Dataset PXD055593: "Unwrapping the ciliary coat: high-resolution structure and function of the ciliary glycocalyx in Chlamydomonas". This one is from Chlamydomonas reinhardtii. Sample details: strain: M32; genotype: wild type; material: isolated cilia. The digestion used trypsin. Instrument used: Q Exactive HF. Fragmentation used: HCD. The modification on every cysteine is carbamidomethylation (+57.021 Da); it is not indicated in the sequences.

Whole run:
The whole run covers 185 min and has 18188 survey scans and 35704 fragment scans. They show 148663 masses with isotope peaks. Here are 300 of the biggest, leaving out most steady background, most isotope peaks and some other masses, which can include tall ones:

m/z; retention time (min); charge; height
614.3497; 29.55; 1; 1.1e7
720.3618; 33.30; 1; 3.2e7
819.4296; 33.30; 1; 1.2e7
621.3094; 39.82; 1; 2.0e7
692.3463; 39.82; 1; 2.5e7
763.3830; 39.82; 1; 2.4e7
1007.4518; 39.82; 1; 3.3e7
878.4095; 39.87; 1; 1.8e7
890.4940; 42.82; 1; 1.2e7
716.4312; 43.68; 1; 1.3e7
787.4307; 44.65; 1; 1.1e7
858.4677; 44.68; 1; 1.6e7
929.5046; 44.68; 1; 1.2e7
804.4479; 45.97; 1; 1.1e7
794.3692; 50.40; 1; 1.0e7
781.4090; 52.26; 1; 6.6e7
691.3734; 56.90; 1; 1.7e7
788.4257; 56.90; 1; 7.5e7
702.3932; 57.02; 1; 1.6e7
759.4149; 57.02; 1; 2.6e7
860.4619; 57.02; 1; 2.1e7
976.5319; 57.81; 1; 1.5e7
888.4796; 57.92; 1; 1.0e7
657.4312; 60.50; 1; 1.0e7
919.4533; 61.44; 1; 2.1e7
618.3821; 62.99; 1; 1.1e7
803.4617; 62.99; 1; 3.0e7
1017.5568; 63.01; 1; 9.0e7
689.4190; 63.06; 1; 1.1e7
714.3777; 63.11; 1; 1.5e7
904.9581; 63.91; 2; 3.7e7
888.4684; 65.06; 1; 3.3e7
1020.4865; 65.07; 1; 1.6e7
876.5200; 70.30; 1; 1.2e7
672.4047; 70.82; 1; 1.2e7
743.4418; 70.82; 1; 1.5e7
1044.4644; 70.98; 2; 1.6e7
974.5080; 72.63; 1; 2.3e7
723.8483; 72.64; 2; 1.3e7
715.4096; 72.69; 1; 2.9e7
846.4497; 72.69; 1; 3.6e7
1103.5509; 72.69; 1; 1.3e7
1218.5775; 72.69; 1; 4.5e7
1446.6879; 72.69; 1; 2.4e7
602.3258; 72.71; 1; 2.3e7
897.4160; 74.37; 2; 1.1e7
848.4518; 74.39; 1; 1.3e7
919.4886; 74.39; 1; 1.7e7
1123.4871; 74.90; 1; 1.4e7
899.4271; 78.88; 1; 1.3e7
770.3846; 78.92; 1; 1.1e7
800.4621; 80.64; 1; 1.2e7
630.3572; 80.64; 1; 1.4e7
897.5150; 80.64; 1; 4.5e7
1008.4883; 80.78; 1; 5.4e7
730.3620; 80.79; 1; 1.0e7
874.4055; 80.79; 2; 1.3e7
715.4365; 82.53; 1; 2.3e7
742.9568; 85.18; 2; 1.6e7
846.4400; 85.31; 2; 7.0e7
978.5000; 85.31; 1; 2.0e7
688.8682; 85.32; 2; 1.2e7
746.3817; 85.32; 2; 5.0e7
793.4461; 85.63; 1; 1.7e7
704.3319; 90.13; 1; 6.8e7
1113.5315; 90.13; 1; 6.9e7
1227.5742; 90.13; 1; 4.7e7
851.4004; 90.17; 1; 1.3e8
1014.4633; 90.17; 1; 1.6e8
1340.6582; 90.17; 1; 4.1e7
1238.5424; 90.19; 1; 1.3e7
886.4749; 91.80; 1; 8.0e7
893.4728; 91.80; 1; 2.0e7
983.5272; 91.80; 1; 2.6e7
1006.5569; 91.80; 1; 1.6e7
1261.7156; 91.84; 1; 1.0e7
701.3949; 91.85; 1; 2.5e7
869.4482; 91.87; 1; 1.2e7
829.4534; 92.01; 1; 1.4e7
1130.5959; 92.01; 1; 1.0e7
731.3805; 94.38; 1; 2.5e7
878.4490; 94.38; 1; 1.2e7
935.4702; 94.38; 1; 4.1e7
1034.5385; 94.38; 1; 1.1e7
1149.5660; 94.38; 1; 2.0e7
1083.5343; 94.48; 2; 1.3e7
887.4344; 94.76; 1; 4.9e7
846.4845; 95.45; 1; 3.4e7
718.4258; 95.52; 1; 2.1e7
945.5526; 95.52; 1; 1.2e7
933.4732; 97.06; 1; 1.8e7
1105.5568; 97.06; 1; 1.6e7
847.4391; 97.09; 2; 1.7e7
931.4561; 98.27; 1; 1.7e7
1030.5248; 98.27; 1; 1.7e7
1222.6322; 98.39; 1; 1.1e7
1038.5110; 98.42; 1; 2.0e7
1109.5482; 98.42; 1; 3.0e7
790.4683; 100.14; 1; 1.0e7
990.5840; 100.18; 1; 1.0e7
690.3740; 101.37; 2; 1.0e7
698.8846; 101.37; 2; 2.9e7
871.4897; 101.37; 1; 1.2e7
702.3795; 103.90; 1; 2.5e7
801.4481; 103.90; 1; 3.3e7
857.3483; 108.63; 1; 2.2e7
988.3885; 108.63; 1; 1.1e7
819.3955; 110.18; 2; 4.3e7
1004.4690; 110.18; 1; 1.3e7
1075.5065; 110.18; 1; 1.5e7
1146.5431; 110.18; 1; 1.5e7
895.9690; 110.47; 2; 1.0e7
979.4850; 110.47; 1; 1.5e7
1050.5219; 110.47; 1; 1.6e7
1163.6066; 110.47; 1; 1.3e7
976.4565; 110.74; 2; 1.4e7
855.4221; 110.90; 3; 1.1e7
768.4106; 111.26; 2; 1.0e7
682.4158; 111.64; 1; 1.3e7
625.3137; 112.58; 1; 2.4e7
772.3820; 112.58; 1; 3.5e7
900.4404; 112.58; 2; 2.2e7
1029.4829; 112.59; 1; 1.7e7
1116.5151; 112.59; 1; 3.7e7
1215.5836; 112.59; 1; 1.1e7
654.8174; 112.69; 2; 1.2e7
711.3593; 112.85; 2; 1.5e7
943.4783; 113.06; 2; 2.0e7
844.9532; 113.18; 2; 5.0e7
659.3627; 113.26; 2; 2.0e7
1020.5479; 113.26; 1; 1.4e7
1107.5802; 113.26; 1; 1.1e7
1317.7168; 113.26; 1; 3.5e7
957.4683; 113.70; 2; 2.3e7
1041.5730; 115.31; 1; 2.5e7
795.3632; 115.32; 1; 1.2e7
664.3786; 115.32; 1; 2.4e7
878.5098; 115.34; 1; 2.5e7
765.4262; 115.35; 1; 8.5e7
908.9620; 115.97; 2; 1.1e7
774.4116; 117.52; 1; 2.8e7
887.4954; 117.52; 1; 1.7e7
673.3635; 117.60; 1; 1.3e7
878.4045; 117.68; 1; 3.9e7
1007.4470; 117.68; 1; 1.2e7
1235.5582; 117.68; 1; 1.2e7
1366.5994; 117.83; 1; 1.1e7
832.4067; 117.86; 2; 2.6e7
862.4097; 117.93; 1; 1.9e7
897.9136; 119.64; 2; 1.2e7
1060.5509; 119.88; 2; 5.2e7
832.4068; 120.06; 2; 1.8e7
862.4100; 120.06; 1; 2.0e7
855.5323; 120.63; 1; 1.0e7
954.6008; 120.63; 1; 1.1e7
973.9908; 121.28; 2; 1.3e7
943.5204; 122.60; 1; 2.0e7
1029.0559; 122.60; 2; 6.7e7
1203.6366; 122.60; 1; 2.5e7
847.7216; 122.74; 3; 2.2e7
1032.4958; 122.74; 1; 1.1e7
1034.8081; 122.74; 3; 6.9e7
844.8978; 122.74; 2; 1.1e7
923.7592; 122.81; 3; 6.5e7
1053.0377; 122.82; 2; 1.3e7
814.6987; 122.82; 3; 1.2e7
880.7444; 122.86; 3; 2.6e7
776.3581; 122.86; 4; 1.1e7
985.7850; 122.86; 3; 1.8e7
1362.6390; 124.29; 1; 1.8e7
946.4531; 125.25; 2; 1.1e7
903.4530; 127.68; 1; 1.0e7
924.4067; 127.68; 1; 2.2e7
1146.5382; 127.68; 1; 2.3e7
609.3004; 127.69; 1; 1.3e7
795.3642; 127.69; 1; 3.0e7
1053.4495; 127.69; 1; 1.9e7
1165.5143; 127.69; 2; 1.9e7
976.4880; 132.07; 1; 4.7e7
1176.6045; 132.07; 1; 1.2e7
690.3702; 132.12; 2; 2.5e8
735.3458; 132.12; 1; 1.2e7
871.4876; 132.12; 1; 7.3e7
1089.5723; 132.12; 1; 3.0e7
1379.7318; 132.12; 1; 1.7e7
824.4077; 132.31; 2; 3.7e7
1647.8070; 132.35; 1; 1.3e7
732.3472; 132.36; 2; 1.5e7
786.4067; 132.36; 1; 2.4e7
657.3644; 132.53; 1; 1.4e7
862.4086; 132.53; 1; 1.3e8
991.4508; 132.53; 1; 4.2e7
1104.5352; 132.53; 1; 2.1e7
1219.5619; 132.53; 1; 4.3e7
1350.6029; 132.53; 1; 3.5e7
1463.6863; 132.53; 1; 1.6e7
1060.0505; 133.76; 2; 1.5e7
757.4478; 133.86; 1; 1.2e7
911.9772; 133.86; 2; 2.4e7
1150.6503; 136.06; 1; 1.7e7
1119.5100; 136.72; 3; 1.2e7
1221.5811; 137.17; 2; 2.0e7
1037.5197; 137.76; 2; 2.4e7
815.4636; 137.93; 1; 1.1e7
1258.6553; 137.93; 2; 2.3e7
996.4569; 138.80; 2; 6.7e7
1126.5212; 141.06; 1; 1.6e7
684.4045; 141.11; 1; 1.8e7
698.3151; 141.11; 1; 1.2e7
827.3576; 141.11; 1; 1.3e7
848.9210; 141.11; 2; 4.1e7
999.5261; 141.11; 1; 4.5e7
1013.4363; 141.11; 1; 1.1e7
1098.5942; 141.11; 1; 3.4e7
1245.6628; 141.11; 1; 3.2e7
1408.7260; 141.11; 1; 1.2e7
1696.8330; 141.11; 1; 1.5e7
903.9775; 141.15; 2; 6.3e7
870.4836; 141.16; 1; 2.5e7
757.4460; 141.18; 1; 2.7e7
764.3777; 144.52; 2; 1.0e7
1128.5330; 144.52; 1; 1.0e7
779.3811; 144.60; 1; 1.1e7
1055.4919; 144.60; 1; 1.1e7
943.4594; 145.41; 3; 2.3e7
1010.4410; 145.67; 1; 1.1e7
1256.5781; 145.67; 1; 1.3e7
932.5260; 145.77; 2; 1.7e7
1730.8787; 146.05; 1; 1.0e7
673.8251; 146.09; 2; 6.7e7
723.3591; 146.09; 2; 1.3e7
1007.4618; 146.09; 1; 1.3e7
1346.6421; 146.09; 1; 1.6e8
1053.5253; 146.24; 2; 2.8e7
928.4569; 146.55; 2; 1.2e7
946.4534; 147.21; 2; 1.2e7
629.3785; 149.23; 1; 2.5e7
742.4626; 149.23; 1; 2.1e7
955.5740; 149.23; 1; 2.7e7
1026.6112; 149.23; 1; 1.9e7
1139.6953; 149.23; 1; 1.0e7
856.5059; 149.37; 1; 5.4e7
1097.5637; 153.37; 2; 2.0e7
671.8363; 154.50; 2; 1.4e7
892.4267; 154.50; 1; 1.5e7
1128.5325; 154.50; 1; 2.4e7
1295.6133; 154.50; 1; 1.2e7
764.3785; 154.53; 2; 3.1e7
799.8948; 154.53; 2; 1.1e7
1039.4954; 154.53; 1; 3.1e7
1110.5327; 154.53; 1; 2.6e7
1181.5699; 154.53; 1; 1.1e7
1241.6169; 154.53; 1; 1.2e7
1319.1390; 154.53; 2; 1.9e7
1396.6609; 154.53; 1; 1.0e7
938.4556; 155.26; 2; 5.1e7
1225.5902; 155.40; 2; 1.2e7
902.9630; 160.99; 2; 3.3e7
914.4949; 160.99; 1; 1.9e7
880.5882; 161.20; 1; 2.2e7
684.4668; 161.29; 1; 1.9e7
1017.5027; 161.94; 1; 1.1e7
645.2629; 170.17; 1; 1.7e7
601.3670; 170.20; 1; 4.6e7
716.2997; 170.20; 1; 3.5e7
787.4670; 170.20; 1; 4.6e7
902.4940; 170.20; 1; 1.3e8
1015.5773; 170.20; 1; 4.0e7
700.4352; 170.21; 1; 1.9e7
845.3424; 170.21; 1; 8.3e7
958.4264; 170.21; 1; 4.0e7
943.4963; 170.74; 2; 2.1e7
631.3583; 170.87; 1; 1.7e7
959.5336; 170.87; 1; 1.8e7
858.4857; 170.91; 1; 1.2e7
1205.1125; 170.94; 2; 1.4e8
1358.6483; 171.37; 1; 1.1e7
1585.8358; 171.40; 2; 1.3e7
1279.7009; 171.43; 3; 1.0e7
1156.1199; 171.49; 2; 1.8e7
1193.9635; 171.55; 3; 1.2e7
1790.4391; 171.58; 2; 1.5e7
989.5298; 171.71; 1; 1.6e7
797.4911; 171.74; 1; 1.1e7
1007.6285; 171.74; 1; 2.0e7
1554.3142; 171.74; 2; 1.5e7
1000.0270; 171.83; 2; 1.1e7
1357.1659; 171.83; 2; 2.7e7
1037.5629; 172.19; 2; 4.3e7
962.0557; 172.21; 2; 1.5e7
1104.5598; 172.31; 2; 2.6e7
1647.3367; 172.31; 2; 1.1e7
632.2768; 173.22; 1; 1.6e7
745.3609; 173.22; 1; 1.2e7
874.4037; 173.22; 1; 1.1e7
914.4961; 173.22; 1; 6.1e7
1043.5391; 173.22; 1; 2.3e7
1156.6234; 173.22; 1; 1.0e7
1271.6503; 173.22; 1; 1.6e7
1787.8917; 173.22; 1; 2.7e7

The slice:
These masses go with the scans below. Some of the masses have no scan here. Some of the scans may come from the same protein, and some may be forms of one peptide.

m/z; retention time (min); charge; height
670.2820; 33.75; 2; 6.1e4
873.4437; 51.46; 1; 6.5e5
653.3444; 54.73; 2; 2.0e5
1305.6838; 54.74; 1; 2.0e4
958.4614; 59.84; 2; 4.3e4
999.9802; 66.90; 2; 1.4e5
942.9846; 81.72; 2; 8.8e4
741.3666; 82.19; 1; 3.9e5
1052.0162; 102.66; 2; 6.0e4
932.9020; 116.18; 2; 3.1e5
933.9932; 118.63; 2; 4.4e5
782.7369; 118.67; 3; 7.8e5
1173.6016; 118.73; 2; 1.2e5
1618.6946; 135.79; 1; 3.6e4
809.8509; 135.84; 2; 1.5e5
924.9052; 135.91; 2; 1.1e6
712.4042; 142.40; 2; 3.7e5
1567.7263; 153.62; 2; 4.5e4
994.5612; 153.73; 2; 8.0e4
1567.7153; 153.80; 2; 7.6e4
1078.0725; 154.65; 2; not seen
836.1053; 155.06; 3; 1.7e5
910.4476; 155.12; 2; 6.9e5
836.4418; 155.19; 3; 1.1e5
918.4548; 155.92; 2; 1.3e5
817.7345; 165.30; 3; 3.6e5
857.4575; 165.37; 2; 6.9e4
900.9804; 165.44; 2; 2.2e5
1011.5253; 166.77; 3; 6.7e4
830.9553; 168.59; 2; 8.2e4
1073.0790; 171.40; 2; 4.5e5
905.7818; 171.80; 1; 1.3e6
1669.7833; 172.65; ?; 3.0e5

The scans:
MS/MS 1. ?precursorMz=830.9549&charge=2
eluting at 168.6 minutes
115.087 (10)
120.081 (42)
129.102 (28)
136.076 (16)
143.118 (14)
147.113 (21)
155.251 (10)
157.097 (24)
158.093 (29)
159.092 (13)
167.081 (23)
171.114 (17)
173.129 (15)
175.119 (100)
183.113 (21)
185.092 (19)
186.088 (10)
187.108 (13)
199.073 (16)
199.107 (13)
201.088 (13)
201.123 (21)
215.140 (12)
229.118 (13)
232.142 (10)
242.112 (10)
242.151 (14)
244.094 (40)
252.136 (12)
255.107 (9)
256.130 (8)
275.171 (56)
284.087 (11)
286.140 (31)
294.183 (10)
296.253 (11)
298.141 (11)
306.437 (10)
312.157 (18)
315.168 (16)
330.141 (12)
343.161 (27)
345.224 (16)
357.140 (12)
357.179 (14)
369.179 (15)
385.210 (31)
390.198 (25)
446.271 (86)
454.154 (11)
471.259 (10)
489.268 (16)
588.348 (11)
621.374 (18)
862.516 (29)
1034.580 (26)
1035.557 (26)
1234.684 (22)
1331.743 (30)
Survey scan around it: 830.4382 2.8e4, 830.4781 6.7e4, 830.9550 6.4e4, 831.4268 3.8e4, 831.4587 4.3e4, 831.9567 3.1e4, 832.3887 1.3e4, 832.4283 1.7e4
Proposed sequence: LSEPSLGDLQYILGR
Probability: 0.99
Protein: Cyclic nucleotide-binding domain-containing protein (CHLRE_12g540050v5, A0A2K3D6Y9)
Identified fragments:
136.076: imm(Y)
158.093: y1-NH3
173.129: a2
175.119: y1
183.113: b2-H2O
201.123: b2
232.142: y2
286.140: internal LGD
312.157: b3-H2O
345.224: y3
357.179: internal DLQ
489.268: y8²⁺
621.374: y5
862.516: y7
1034.580: y9
1234.684: y11
1331.743: y12

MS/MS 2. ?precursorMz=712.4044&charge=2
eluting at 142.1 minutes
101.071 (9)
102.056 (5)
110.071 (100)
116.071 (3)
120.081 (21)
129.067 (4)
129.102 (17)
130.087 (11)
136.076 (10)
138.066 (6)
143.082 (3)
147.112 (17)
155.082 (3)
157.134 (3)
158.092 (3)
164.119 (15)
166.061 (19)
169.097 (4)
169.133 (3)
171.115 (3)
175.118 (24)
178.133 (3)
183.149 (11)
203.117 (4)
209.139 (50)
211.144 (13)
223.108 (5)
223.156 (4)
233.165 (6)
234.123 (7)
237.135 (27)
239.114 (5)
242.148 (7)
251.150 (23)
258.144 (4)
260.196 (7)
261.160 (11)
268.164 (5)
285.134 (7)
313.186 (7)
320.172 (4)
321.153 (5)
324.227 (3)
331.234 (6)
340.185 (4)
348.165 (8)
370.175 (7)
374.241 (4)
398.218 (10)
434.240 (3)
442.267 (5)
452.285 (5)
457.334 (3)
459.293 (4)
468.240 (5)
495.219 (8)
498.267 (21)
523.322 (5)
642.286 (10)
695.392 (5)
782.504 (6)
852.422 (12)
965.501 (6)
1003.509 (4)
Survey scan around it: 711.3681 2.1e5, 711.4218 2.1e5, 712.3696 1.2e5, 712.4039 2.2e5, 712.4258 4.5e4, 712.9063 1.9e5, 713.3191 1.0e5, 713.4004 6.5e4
Proposed sequence: HVEEFPLLQALK
Probability: 0.99
Protein: Cilia- and flagella-associated protein 299 (CHLRE_11g482200v5, A0A2K3D8T3)
Identified fragments:
101.071: imm(Q)
102.056: imm(E)
110.071: imm(H)
120.081: imm(F)
129.102: y1-H2O
130.087: y1-NH3
147.112: y1
183.149: internal PL-CO
209.139: a2
211.144: internal PL
237.135: b2
242.148: internal LQ
260.196: y2
313.186: internal LQA
324.227: internal PLL
331.234: y3
348.165: b3-H2O
370.175: b6²⁺
442.267: y4-NH3
452.285: internal PLLQ
459.293: y4
495.219: b4
523.322: internal PLLQA
642.286: b5
782.504: y7
852.422: b7
965.501: b8

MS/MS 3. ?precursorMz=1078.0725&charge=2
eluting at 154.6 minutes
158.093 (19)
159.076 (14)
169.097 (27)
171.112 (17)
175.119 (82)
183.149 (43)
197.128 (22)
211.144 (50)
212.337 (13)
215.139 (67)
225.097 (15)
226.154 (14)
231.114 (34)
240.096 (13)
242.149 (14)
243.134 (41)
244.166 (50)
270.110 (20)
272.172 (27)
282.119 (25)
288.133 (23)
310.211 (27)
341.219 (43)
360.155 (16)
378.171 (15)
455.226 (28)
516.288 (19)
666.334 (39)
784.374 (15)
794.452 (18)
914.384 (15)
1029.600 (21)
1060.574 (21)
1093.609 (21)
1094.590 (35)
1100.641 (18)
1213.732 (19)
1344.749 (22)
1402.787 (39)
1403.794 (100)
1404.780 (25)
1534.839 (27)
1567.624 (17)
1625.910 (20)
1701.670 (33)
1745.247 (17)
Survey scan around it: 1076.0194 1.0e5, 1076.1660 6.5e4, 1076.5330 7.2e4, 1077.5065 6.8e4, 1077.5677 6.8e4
Proposed sequence: ADTELGSHMLATSLLVGGLNR
Probability: 0.85
Protein: Dynein heavy chain (CHLRE_01g021950v5, A0A2K3E6A9)
Identified fragments:
158.093: y1-NH3
159.076: a2
175.119: y1
270.110: b3-H2O
516.288: y5
1029.600: y10
1100.641: y11
1213.732: y12
1344.749: y13
1625.910: y16

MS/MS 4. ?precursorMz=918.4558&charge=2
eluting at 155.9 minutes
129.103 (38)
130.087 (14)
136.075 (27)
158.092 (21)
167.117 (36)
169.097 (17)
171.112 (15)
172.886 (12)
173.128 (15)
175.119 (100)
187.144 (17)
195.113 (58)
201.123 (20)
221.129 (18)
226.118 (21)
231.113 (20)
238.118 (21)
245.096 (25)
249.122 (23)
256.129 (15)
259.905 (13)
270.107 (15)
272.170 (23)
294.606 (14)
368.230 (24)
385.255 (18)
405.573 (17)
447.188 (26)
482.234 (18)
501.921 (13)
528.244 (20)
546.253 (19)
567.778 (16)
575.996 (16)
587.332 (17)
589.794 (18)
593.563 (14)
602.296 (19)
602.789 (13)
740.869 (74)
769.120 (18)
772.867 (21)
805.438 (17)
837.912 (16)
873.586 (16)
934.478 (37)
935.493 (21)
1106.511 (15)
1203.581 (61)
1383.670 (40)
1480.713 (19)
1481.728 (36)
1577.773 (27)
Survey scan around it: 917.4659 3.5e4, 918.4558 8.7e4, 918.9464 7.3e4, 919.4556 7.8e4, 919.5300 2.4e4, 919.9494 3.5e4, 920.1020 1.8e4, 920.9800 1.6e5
Proposed sequence: PPPPPM[Oxidation]PGDEAFAMPIR
Probability: 0.99
Protein: Dynein, 78 kDa intermediate chain, flagellar outer arm (ODA9, Q39578)
Identified fragments:
158.092: y1-NH3
167.117: a2
175.119: y1
195.113: b2
270.107: internal PGD
368.230: y3-NH3
385.255: y3
587.332: y5
602.296: y11²⁺
740.869: y14-CH4SO²⁺
772.867: y14²⁺
805.438: y7
934.478: y8
1203.581: y11
1383.670: y13-CH4SO
1577.773: y15-CH4SO

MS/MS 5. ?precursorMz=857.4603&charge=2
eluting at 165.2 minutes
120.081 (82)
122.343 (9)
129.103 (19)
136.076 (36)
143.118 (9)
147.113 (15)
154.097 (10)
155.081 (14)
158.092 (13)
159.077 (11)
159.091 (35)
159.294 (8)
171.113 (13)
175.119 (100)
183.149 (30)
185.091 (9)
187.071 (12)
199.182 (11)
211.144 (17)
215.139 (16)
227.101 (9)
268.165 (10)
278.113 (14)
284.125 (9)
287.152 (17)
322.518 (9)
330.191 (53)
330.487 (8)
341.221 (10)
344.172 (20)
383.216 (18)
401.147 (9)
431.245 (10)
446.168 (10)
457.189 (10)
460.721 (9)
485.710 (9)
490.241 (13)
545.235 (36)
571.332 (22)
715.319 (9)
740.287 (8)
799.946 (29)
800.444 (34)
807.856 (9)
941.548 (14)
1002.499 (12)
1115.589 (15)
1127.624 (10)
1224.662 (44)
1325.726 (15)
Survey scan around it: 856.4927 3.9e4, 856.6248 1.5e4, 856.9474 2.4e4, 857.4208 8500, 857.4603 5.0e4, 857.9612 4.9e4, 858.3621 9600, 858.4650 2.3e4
Proposed sequence: DAFRPGEGSLLPLWR
Probability: 0.99
Protein: Dynein, 78 kDa intermediate chain, flagellar outer arm (ODA9, Q39578)
Identified fragments:
120.081: imm(F)
155.081: internal PG
158.092: y1-NH3
159.077: a2
159.091: imm(W)
175.119: y1
183.149: internal LP-CO
187.071: b2
211.144: internal LP
284.125: internal PGE
344.172: y2-NH3
490.241: b4
571.332: y4
799.946: y14²⁺
800.444: y14²⁺ isotope
941.548: y8
1127.624: y10
1224.662: y11

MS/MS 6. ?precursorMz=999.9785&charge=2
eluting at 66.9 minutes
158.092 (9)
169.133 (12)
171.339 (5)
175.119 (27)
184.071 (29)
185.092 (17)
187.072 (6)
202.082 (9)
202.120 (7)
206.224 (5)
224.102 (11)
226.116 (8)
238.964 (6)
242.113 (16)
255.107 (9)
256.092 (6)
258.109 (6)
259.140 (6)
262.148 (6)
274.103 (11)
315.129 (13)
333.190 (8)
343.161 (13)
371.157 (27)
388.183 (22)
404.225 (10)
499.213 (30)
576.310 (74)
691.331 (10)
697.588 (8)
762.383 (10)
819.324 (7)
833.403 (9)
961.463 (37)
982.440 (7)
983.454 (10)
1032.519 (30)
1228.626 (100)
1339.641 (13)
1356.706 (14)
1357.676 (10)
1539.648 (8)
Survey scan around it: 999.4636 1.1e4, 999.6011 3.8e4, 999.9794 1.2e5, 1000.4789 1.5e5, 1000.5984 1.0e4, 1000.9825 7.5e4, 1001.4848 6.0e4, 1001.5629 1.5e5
Proposed sequence: GGSAPSGEQPVAGAAADATAASR
Probability: 0.99
Protein: Uncharacterized protein (CHLRE_04g216000v5, A0A2K3DTQ6)
Identified fragments:
158.092: y1-NH3
175.119: y1
184.071: b3-H2O
185.092: internal PS
187.072: internal GE
202.082: b3
224.102: internal PSG-H2O
226.116: internal QP
242.113: internal PSG
255.107: b4-H2O
256.092: internal SGE-H2O
258.109: internal EQ
262.148: y2
274.103: internal SGE
315.129: internal GEQ
333.190: y3
343.161: internal SAPS
371.157: internal PSGE
404.225: y4
499.213: internal PSGEQ
576.310: y6
691.331: y7
762.383: y8
833.403: y9
961.463: y11
1032.519: y12
1228.626: y14
1339.641: y15-NH3
1356.706: y15

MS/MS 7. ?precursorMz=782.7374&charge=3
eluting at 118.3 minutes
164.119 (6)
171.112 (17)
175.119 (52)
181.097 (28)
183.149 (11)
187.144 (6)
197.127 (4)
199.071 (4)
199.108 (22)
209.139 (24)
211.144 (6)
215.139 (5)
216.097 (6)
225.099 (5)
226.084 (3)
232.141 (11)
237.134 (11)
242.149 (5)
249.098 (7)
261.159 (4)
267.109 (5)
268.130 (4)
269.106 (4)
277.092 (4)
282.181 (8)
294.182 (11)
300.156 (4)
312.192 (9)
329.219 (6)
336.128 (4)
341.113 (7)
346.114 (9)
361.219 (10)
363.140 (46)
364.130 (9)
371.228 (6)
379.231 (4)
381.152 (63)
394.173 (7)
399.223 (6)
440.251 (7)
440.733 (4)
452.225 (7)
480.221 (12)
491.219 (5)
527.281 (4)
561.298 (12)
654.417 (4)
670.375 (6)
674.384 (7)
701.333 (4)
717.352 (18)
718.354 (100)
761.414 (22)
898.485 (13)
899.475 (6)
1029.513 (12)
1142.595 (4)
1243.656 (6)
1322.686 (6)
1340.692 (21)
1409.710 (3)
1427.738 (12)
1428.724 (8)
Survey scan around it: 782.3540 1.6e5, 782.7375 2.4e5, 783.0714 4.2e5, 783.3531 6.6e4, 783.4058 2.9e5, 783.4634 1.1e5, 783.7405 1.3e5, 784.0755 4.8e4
Proposed sequence: NEHVPTLQSPTLMHSLGTLDR
Probability: 0.99
Protein: Dynein, 78 kDa intermediate chain, flagellar outer arm (ODA9, Q39578)
Identified fragments:
171.112: internal LG
175.119: y1
181.097: internal PT-H2O
187.144: internal TL-CO
197.127: internal VP
199.108: internal PT
209.139: internal HV-CO
215.139: internal TL
216.097: a2
225.099: internal HS
226.084: b2-H2O
237.134: internal HV
242.149: internal LQ
249.098: internal EH-H2O
267.109: internal EH
269.106: internal MH
294.182: internal PTL-H2O
312.192: internal PTL
363.140: b3-H2O
364.130: b3-NH3
381.152: b3
399.223: internal SPTL
440.251: internal PTLQ
440.733: y8-H2O²⁺
452.225: a4
480.221: b4
527.281: internal PTLQS
561.298: y5
674.384: y6
761.414: y7
898.485: y8
1029.513: y9
1142.595: y10
1243.656: y11
1322.686: y12-H2O
1340.692: y12
1409.710: y13-H2O
1427.738: y13

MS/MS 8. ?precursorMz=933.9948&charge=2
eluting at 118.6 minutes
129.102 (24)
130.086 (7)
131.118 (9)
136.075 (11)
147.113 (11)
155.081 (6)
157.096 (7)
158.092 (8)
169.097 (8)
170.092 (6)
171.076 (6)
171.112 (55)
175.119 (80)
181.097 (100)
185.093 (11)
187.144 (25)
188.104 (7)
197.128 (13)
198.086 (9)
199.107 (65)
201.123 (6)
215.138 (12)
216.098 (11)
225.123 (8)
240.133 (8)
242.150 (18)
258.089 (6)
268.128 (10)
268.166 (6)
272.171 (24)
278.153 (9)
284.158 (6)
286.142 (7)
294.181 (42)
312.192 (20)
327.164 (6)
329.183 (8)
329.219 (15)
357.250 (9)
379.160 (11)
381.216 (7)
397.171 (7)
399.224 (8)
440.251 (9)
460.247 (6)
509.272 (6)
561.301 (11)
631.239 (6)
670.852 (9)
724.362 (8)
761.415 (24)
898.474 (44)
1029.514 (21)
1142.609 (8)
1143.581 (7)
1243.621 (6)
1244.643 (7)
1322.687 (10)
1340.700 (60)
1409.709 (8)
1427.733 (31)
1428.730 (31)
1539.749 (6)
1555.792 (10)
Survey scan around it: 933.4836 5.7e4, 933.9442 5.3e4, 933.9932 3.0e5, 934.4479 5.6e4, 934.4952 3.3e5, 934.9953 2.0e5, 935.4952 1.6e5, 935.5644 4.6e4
Compared with scan 7, the neutral mass is about 479.22 Da lighter. Recurring here: that scan's y1, y5, y7, y8, y9, y10, y12 and y13.
Proposed sequence: PTLQSPTLMHSLGTLDR
Probability: 0.99
Protein: Dynein, 78 kDa intermediate chain, flagellar outer arm (ODA9, Q39578)
Identified fragments:
157.096: internal SP-CO
158.092: y1-NH3
171.112: a2
175.119: y1
181.097: b2-H2O
185.093: internal SP
187.144: internal TL-CO
188.104: internal QS-CO
197.128: internal TL-H2O
198.086: internal QS-H2O
199.107: b2
201.123: internal SL
215.138: internal TL
216.098: internal QS
242.150: internal LQ
268.128: internal SPT-H2O
286.142: internal SPT
294.181: b3-H2O
312.192: b3
329.183: internal LQS
399.224: internal SPTL
440.251: b4
509.272: b5-H2O
561.301: y5
670.852: y12²⁺
724.362: b14-NH3²⁺
761.415: y7
898.474: y8
1029.514: y9
1142.609: y10
1322.687: y12-H2O
1340.700: y12
1409.709: y13-H2O
1427.733: y13
1428.730: y13 isotope
1555.792: y14

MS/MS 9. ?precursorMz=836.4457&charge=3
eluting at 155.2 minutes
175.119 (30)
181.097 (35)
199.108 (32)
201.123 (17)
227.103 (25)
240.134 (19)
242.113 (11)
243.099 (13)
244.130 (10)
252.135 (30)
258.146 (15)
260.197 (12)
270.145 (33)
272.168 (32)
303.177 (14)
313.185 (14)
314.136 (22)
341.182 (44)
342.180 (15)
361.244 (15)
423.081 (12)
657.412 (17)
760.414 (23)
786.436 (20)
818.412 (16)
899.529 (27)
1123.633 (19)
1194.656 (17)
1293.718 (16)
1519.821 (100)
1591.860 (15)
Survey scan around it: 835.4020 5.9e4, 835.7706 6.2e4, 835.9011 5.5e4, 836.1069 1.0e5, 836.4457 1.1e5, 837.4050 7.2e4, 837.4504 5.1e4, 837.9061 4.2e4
Proposed sequence: TGISTDPTAAAPEVASHLEALGAGLR at M+2
Probability: 0.90
Protein: Dynein heavy chain (CHLRE_01g021950v5, A0A2K3E6A9)
Identified fragments:
175.119: y1
181.097: internal PT-H2O
199.108: internal PT
201.123: internal IS
227.103: internal PE
240.134: internal AAP
244.130: internal TAA
252.135: internal PTA-H2O
258.146: internal GIS
270.145: internal PTA
313.185: internal ALGA
314.136: internal TDP
341.182: b4-H2O
657.412: y7
760.414: y15²⁺
786.436: y8
899.529: y9
1123.633: y11
1194.656: y12
1293.718: y13
1519.821: y15

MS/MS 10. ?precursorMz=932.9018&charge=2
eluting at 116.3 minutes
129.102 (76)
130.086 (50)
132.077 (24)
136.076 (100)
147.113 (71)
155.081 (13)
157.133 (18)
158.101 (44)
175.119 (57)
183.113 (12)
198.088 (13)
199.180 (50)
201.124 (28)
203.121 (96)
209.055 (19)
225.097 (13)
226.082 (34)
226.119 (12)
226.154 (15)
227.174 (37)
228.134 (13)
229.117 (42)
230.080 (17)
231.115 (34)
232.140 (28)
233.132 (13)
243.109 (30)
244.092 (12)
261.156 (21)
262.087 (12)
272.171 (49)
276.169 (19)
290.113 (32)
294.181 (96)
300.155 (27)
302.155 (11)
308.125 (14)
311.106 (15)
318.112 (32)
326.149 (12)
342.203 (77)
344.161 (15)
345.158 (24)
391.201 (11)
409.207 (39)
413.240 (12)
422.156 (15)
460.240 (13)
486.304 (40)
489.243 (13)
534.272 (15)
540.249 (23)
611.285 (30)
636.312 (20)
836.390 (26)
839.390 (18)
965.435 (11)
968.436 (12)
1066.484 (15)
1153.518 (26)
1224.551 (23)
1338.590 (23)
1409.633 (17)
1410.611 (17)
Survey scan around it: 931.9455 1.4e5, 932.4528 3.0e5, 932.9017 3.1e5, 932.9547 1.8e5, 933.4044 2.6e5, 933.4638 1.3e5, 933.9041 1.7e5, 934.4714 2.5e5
Proposed sequence: MVNQNM[Oxidation]YEEVAMDFK
Probability: 0.99
Protein: Dynein, 78 kDa intermediate chain, flagellar outer arm (ODA9, Q39578)
Identified fragments:
129.102: y1-H2O
130.086: y1-NH3
136.076: imm(Y)
147.113: y1
203.121: a2
231.115: b2
276.169: y2-H2O
294.181: y2
300.155: internal EVA
302.155: internal VAM
318.112: internal AMD
345.158: b3
391.201: y3-H2O
409.207: y3
422.156: internal YEE
540.249: y4
611.285: y5
839.390: y7
968.436: y8
Likely interfering peptide: LLDLANASTEAEFQEGR, 2+, precursor 932.45. Ions: y1 175.119, b2 227.174, y2 232.140, b3 342.203, y4 489.243, y5 636.312, y7 836.390, y8 965.435, y9 1066.484, y11 1224.551, y12 1338.590, y13 1409.633

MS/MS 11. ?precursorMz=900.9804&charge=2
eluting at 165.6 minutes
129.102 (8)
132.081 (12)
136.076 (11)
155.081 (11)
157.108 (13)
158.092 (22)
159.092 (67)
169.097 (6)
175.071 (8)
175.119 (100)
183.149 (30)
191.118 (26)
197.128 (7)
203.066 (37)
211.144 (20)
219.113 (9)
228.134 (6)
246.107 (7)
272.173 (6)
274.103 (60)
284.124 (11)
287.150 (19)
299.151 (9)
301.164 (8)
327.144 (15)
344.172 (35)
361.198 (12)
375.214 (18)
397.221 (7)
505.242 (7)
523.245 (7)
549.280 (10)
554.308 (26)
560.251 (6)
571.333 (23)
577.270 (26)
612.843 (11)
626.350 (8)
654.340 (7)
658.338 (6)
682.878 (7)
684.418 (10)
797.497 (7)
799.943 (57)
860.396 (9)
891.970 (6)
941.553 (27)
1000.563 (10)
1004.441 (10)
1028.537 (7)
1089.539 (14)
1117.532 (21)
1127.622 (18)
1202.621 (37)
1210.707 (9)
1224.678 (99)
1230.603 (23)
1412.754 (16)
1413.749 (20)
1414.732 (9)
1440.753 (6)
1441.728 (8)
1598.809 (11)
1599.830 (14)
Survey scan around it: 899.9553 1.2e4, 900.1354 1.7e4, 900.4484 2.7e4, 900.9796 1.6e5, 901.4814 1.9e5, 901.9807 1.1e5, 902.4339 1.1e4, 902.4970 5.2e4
Relative to scan 5, the neutral mass is about 87.04 Da heavier. Recurring here: scan 5's y1, y4, y8, y10, y11 and y14²⁺. Shifted by that mass: that scan's b2 to 274.103 (b3 here), b4 to 577.270 (b5 here).
Proposed sequence: SDAFRPGEGSLLPLWR
Probability: 0.99
Protein: Dynein, 78 kDa intermediate chain, flagellar outer arm (ODA9, Q39578)
Identified fragments:
155.081: internal PG
157.108: y1-H2O
158.092: y1-NH3
159.092: imm(W)
175.071: a2
175.119: y1
183.149: internal LP-CO
191.118: internal AF-CO
203.066: b2
211.144: internal LP
219.113: internal AF
246.107: a3
274.103: b3
284.124: internal PGE
344.172: y2-NH3
361.198: y2
375.214: internal AFR
397.221: internal PLW
549.280: a5
554.308: y4-NH3
560.251: b5-NH3
571.333: y4
577.270: b5
612.843: y11²⁺
684.418: y5
797.497: y6
799.943: y14²⁺
860.396: b8
891.970: precursor-H2O²⁺
941.553: y8
1004.441: b10
1117.532: b11
1127.622: y10
1202.621: a12
1224.678: y11
1230.603: b12
1412.754: a14
1413.749: a14 isotope
1440.753: b14

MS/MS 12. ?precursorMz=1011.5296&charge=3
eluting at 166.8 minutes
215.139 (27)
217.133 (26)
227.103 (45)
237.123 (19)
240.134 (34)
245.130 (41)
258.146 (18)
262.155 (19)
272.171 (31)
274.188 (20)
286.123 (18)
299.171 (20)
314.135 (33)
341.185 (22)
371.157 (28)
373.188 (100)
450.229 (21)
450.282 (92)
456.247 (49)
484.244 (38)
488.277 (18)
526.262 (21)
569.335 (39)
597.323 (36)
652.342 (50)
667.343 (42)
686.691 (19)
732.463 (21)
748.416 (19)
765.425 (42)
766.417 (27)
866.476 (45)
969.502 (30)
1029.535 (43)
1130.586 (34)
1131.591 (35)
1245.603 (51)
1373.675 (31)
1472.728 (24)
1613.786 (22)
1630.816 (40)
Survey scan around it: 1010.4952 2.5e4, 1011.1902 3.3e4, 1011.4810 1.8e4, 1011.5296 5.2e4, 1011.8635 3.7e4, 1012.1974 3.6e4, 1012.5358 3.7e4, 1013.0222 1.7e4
Proposed sequence: LPESGLPFQLGYVGTVQDTYTLSDFKR at M+1
Probability: 0.99
Protein: Dynein heavy chain (CHLRE_01g021950v5, A0A2K3E6A9)
Identified fragments:
215.139: internal TL
217.133: y3-NH3²⁺
227.103: internal PE
240.134: internal SGL-H2O
245.130: internal PF
258.146: internal SGL
299.171: internal QLG
314.135: internal PES
371.157: internal PESG
373.188: internal PFQ
450.282: y3
456.247: a5
484.244: b5
597.323: b6
652.342: y5
765.425: y6
866.476: y7
969.502: b9
1029.535: y8
1130.586: y9
1131.591: y9 isotope
1245.603: y10
1373.675: y11
1472.728: y12
1613.786: y14-NH3
1630.816: y14

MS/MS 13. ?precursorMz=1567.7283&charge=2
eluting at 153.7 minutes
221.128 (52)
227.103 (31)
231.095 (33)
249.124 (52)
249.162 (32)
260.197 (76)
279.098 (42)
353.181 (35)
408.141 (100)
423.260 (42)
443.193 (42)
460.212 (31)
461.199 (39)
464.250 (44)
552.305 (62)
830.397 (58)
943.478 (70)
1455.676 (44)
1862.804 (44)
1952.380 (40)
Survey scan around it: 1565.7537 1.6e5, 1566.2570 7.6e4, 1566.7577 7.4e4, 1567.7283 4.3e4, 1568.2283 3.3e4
Proposed sequence: ETFTEPPPTATVSGACTQWEIYDEYIK at M+1
Probability: 0.90
Protein: Dynein, 78 kDa intermediate chain, flagellar outer arm (ODA9, Q39578)
Identified fragments:
221.128: internal TF-CO
227.103: internal EP
231.095: b2
249.124: internal TF
260.197: y2
279.098: internal YD
408.141: internal YDE
423.260: y3
461.199: b4-H2O
464.250: internal PPPTA
552.305: y4
830.397: y6
943.478: y7
1862.804: y15

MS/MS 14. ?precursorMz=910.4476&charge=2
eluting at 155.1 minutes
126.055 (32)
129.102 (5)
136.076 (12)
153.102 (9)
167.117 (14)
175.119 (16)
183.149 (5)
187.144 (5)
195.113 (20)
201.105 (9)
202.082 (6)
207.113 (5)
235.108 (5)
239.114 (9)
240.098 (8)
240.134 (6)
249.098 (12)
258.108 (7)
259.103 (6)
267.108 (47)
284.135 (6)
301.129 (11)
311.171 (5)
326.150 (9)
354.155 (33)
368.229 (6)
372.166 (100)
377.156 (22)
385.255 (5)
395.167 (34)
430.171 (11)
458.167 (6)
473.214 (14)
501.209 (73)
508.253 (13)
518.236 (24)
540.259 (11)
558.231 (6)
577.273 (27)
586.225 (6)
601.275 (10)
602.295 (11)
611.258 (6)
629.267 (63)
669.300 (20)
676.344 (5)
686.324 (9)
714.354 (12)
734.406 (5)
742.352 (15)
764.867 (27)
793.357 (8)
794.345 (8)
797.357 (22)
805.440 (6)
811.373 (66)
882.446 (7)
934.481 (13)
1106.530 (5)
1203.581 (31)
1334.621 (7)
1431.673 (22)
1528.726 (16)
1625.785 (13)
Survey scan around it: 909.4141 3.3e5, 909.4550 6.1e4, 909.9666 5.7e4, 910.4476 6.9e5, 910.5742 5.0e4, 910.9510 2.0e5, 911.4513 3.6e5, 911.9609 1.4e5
Relative to scan 4, the neutral mass is about 16.02 Da lighter. Shared peaks include scan 4's b2, y1, y3, y7, y8, y11 and y11²⁺. Shifted by that mass, divided by the ion's charge: scan 4's y14²⁺ to 764.867.
Proposed sequence: PPPPPMPGDEAFAMPIR
Probability: 0.99
Protein: Dynein, 78 kDa intermediate chain, flagellar outer arm (ODA9, Q39578)
Identified fragments:
167.117: a2
175.119: y1
195.113: b2
326.150: internal PPM
368.229: y3-NH3
385.255: y3
602.295: y11²⁺
734.406: y6
764.867: y14²⁺
805.440: y7
934.481: y8
1106.530: y10
1203.581: y11
1334.621: y12
1431.673: y13
1528.726: y14
1625.785: y15

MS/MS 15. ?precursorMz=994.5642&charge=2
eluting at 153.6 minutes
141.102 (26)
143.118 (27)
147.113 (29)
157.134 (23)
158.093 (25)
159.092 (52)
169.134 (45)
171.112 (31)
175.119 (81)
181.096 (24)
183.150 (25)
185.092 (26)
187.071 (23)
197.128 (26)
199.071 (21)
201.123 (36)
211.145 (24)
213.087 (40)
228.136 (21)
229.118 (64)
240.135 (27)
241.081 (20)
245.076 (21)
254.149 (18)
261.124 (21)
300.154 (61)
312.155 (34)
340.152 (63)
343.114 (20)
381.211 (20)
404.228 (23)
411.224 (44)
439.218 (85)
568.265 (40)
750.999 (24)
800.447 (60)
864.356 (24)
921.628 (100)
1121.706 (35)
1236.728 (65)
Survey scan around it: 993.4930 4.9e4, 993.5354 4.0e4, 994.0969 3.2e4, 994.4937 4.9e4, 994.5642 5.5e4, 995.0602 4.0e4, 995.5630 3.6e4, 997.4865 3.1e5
Proposed sequence: [Gln->pyro-Glu]-QEVVEALDAEPVVRPLIK
Probability: 0.90
Protein: Methyltransferase type 11 domain-containing protein (CHLRE_08g362700v5, A0A2K3DGL3)
Identified fragments:
147.113: y1
213.087: a2
241.081: b2
300.154: internal VEA
312.155: a3
340.152: b3
411.224: a4
439.218: b4
568.265: b5
921.628: y8
1121.706: y10
1236.728: y11

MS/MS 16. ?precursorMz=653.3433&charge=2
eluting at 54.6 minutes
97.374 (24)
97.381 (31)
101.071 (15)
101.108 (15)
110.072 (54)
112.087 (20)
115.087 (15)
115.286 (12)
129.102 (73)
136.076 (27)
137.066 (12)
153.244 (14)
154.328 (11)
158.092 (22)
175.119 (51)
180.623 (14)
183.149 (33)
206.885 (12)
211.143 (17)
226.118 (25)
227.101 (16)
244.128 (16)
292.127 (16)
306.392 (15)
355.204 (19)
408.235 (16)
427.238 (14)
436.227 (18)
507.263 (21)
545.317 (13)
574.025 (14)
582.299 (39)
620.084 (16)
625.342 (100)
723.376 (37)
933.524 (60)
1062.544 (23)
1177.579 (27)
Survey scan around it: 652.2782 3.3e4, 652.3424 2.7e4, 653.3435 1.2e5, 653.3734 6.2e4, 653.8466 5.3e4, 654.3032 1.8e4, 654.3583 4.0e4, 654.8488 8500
Proposed sequence: KDEPIYQASVR
Probability: 0.99
Protein: Dynein, 78 kDa intermediate chain, flagellar outer arm (ODA9, Q39578)
Identified fragments:
101.071: imm(Q)
101.108: a1
112.087: imm(R-NH3)
136.076: imm(Y)
158.092: y1-NH3
175.119: y1
226.118: b2-H2O
227.101: b2-NH3
244.128: b2
723.376: y6
1062.544: y9
1177.579: y10

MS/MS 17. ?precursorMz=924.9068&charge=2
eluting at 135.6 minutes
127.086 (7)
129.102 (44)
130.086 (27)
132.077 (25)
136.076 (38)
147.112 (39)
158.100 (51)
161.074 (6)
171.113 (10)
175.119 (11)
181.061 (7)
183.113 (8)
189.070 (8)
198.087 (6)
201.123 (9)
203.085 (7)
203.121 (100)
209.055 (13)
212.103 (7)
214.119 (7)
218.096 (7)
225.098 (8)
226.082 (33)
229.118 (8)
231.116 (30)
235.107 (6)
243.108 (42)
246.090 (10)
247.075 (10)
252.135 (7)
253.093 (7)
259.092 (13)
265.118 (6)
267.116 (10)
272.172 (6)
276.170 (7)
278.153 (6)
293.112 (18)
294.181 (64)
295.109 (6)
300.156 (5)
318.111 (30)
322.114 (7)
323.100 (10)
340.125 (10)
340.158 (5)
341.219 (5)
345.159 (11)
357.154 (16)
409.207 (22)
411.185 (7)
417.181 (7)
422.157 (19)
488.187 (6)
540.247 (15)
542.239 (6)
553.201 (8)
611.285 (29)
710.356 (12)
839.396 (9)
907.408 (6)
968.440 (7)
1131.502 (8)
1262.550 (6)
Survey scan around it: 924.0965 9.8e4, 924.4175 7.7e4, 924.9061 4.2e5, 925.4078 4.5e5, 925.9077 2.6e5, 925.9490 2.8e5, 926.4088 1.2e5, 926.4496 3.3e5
Compared with scan 10, the neutral mass is about 15.99 Da lighter. The peaks in common include scan 10's b3, y1, y2, y3, y4, y5, y7 and y8.
Proposed sequence: MVNQNMYEEVAMDFK
Probability: 0.99
Protein: Dynein, 78 kDa intermediate chain, flagellar outer arm (ODA9, Q39578)
Identified fragments:
129.102: y1-H2O
130.086: y1-NH3
136.076: imm(Y)
147.112: y1
171.113: internal VA
201.123: internal EV-CO
203.085: internal AM
203.121: a2
214.119: internal VN
218.096: internal NM-CO
229.118: internal EV
231.116: b2
243.108: internal NQ
246.090: internal NM
247.075: internal MD
259.092: internal EE
265.118: internal YE-CO
267.116: internal MY-CO
276.170: y2-H2O
293.112: internal YE
294.181: y2
295.109: internal MY
300.156: internal EVA
318.111: internal AMD
345.159: b3
357.154: internal NQN
409.207: y3
417.181: internal VAMD
422.157: internal YEE
540.247: y4
611.285: y5
710.356: y6
839.396: y7
968.440: y8
1131.502: y9
1262.550: y10

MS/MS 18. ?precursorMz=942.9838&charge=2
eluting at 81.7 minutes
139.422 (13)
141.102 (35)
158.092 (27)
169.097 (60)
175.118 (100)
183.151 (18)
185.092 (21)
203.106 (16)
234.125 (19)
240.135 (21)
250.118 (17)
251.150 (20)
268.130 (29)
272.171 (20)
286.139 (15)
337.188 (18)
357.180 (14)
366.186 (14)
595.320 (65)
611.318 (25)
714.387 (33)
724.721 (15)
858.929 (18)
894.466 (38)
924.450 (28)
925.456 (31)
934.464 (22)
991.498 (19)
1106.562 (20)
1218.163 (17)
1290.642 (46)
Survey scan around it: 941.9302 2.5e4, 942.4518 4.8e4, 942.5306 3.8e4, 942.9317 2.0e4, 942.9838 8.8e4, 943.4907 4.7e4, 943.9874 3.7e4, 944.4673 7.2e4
Proposed sequence: PAPAAGTGRPDLADTYVGR
Probability: 0.90
Protein: Uncharacterized protein (CHLRE_04g216000v5, A0A2K3DTQ6)
Identified fragments:
141.102: a2
158.092: y1-NH3
169.097: b2
175.118: y1
240.135: internal APA
337.188: b4
595.320: y5
858.929: y17²⁺
894.466: y8
934.464: precursor-NH3²⁺
991.498: b11
1290.642: b14

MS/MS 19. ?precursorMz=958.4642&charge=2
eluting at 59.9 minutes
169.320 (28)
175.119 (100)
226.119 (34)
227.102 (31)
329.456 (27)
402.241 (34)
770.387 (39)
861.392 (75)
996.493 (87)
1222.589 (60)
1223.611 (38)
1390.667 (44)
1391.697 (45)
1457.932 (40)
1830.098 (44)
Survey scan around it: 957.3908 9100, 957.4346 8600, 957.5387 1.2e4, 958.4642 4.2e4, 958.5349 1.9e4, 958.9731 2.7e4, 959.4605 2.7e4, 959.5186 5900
Proposed sequence: GPAGAATPAPEPEGGAPGAAGGR
Probability: 0.90
Protein: Uncharacterized protein (CHLRE_10g443150v5, A0A2K3DAM9)
Identified fragments:
175.119: y1
226.119: b3
227.102: internal PE
770.387: y10
996.493: y12
1222.589: y14
1390.667: y16

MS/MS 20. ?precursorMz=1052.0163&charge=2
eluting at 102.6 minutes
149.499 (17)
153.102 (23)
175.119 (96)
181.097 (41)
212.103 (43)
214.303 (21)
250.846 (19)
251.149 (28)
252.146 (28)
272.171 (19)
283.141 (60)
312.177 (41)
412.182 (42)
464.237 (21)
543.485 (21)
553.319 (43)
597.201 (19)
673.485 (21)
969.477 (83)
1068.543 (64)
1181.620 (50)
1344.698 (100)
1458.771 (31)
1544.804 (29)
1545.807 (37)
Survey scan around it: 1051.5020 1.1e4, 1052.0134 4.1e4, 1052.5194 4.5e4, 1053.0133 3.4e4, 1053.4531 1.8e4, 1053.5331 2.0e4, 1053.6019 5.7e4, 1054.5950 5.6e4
Proposed sequence: M[Oxidation]PGQESIYLVGTEEGAIHR
Probability: 0.90
Protein: Dynein, 78 kDa intermediate chain, flagellar outer arm (ODA9, Q39578)
Identified fragments:
175.119: y1
181.097: b2-CH4SO
251.149: internal IH
283.141: internal PGQ
312.177: y2
412.182: internal PGQE
553.319: y5
969.477: y9
1068.543: y10
1181.620: y11
1344.698: y12
1544.804: y14
1545.807: y14 isotope

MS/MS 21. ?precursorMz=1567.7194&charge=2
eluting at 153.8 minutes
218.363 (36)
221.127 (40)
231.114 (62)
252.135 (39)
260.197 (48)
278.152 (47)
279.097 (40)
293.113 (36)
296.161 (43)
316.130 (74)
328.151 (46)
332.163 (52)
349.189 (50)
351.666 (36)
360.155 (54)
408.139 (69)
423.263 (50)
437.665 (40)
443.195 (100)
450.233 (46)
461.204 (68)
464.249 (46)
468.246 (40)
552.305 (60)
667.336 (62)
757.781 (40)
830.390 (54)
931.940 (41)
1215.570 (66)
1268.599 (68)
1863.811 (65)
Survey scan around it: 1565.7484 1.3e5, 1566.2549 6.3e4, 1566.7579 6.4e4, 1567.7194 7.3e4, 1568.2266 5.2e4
Proposed sequence: ETFTEPPPTATVSGACTQ[Deamidated]WEIYDEYIK
Probability: 0.90
Protein: Dynein, 78 kDa intermediate chain, flagellar outer arm (ODA9, Q39578)
Identified fragments:
260.197: y2
278.152: internal PPT-H2O
296.161: internal PPT
328.151: internal TEP
360.155: b3-H2O
408.139: internal YDE
423.263: y3
461.204: b4-H2O
468.246: internal PPTAT
552.305: y4
667.336: y5
830.390: y6
1215.570: y21²⁺
1863.811: y15

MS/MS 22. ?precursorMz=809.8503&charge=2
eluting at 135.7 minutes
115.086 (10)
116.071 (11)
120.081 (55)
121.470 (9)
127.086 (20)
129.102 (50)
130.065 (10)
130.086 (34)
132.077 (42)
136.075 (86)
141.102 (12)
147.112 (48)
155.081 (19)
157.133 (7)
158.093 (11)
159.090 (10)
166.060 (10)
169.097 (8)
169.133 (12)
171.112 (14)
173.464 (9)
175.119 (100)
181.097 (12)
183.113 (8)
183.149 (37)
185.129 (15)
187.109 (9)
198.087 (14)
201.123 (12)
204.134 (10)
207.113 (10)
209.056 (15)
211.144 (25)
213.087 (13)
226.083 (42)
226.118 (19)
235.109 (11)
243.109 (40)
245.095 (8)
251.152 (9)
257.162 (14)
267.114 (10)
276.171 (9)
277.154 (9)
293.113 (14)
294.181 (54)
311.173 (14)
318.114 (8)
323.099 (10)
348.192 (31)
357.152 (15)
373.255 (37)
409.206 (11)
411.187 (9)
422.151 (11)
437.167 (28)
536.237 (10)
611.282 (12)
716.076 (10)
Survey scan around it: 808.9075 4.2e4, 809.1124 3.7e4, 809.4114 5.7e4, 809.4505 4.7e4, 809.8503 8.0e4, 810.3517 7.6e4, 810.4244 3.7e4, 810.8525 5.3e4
Compared with scan 17, this peptide measures about 230.11 Da lighter. Recurring here: scan 17's y1, y2, y3 and y5.
Proposed sequence: NQNMYEEVAMDFK
Probability: 0.99
Protein: Dynein, 78 kDa intermediate chain, flagellar outer arm (ODA9, Q39578)
Identified fragments:
120.081: imm(F)
129.102: y1-H2O
130.086: y1-NH3
136.075: imm(Y)
147.112: y1
226.083: b2-NH3
243.109: b2
276.171: y2-H2O
277.154: y2-NH3
294.181: y2
357.152: b3
409.206: y3
422.151: internal YEE
611.282: y5

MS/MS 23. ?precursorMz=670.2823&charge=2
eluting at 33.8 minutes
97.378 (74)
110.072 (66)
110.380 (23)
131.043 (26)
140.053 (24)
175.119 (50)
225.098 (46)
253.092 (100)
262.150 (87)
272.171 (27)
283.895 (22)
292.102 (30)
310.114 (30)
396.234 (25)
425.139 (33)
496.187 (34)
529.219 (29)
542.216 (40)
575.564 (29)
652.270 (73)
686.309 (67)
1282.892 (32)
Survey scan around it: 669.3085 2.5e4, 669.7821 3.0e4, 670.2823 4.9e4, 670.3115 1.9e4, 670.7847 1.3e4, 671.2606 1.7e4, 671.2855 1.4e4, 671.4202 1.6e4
Proposed sequence: DHGDVEPPDDSR at M+1
Probability: 0.99
Protein: Dynein, 78 kDa intermediate chain, flagellar outer arm (ODA9, Q39578)
Identified fragments:
110.072: imm(H)
175.119: y1
225.098: a2
253.092: b2
262.150: y2
292.102: b3-H2O
310.114: b3
425.139: b4
686.309: y6

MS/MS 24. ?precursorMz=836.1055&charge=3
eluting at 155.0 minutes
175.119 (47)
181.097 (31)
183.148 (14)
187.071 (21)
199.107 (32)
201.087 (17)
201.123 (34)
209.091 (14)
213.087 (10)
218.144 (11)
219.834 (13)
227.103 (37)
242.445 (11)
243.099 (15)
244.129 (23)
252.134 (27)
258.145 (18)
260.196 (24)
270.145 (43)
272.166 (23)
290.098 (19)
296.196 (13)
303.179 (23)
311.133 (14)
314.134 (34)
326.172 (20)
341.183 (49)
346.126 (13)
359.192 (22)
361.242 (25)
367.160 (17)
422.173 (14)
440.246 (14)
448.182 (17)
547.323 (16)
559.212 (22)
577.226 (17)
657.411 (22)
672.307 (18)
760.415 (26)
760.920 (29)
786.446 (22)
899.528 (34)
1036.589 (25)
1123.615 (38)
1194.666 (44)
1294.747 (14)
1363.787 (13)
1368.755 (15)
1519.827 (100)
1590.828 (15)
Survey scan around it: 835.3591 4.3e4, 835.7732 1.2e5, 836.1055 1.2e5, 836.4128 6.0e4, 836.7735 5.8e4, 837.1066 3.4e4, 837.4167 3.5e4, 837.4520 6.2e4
Proposed sequence: TGISTDPTAAAPEVASHLEALGAGLR at M+1
Probability: 0.90
Protein: Dynein heavy chain (CHLRE_01g021950v5, A0A2K3E6A9)
Identified fragments:
175.119: y1
244.129: internal TAA
252.134: internal PTA-H2O
258.145: internal GIS
270.145: internal PTA
314.134: internal TDP
326.172: internal PEV
341.183: b4-H2O
359.192: b4
657.411: y7
760.415: y15²⁺
760.920: y15²⁺ isotope
786.446: y8
899.528: y9
1036.589: y10
1123.615: y11
1194.666: y12
1519.827: y15

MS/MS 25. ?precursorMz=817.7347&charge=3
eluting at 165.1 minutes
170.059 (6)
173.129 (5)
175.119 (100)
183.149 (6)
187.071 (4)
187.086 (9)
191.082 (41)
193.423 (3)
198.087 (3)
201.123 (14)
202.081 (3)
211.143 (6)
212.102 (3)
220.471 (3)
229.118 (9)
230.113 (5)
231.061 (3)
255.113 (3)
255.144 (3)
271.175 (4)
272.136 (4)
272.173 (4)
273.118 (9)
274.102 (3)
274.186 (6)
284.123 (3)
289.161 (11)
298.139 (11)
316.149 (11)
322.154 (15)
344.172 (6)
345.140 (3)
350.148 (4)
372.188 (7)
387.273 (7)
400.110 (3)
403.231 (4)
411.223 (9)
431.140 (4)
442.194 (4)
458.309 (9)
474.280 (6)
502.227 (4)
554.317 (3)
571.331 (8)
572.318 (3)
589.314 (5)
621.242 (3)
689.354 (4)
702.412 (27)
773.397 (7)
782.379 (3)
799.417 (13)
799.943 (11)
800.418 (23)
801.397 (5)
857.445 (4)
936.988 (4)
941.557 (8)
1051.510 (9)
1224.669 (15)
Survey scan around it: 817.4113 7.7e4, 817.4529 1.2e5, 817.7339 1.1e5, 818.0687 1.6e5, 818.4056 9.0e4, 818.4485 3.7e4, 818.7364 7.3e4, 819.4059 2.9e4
Relative to scan 11, this peptide measures about 650.24 Da heavier. The peaks in common include that scan's y1, y4, y8, y11 and y14²⁺.
Proposed sequence: YWDDASDAFRPGEGSLLPLWR
Probability: 0.90
Protein: Dynein, 78 kDa intermediate chain, flagellar outer arm (ODA9, Q39578)
Identified fragments:
175.119: y1
274.102: internal DAS
284.123: internal PGE
322.154: a2
344.172: y2-NH3
345.140: internal ASDA
350.148: b2
474.280: y3
554.317: y4-NH3
571.331: y4
799.943: y14²⁺
857.445: y15²⁺
941.557: y8
1051.510: y19²⁺
1224.669: y11

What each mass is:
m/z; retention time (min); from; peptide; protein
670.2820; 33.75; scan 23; DHGDVEPPDDSR at M+1; ODA9
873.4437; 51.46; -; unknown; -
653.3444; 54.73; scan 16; KDEPIYQASVR; ODA9
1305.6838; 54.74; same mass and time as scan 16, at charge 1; KDEPIYQASVR; ODA9
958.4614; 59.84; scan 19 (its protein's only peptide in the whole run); GPAGAATPAPEPEGGAPGAAGGR; Uncharacterized protein (A0A2K3DAM9) (rests on one peptide)
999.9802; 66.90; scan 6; GGSAPSGEQPVAGAAADATAASR; Uncharacterized protein (A0A2K3DTQ6)
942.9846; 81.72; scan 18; PAPAAGTGRPDLADTYVGR; Uncharacterized protein (A0A2K3DTQ6)
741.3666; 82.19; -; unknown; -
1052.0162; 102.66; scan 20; M[Oxidation]PGQESIYLVGTEEGAIHR; ODA9
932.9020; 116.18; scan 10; MVNQNM[Oxidation]YEEVAMDFK; ODA9
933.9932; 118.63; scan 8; PTLQSPTLMHSLGTLDR; ODA9
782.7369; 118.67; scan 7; NEHVPTLQSPTLMHSLGTLDR; ODA9
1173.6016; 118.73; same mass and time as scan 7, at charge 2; NEHVPTLQSPTLMHSLGTLDR; ODA9
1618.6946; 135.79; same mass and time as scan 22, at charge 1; NQNMYEEVAMDFK; ODA9
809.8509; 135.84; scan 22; NQNMYEEVAMDFK; ODA9
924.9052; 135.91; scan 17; MVNQNMYEEVAMDFK; ODA9
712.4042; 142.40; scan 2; HVEEFPLLQALK; Cilia- and flagella-associated protein 299 (A0A2K3D8T3)
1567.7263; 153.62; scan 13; ETFTEPPPTATVSGACTQWEIYDEYIK at M+1; ODA9
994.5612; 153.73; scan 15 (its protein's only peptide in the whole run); [Gln->pyro-Glu]-QEVVEALDAEPVVRPLIK; Methyltransferase type 11 domain-containing protein (A0A2K3DGL3) (rests on one peptide)
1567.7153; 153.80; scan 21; ETFTEPPPTATVSGACTQ[Deamidated]WEIYDEYIK; ODA9
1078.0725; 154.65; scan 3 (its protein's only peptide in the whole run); ADTELGSHMLATSLLVGGLNR; Dynein heavy chain (A0A2K3E6A9) (rests on one peptide)
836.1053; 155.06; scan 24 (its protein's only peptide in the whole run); TGISTDPTAAAPEVASHLEALGAGLR at M+1; Dynein heavy chain (A0A2K3E6A9) (rests on one peptide)
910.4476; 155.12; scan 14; PPPPPMPGDEAFAMPIR; ODA9
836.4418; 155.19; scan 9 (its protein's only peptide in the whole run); TGISTDPTAAAPEVASHLEALGAGLR at M+2; Dynein heavy chain (A0A2K3E6A9) (rests on one peptide)
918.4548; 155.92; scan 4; PPPPPM[Oxidation]PGDEAFAMPIR; ODA9
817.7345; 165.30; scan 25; YWDDASDAFRPGEGSLLPLWR; ODA9
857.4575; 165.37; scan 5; DAFRPGEGSLLPLWR; ODA9
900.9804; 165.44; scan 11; SDAFRPGEGSLLPLWR; ODA9
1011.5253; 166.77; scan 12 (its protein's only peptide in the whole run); LPESGLPFQLGYVGTVQDTYTLSDFKR at M+1; Dynein heavy chain (A0A2K3E6A9) (rests on one peptide)
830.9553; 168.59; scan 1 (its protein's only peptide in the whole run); LSEPSLGDLQYILGR; Cyclic nucleotide-binding domain-containing protein (A0A2K3D6Y9) (rests on one peptide)
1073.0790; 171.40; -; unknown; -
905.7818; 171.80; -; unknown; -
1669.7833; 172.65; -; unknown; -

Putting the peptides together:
- Scans 3, 9, 12 and 24: 3 peptides of Dynein heavy chain (CHLRE_01g021950v5, A0A2K3E6A9). These scans cover residues 574-600, 1232-1257 and 5999-6019 of its 7388 residues.
- Scans 4, 5, 7, 8, 10, 11, 13, 14, 16, 17, 20, 21, 22, 23 and 25: 12 peptides of Dynein, 78 kDa intermediate chain, flagellar outer arm (ODA9, Q39578). These scans cover residues 32-48, 150-161, 185-211, 245-301, 394-404 and 485-503 of its 683 residues.
- Scans 6 and 18: 2 peptides of Uncharacterized protein (CHLRE_04g216000v5, A0A2K3DTQ6). These scans cover residues 234-252 and 703-725 of its 897 residues.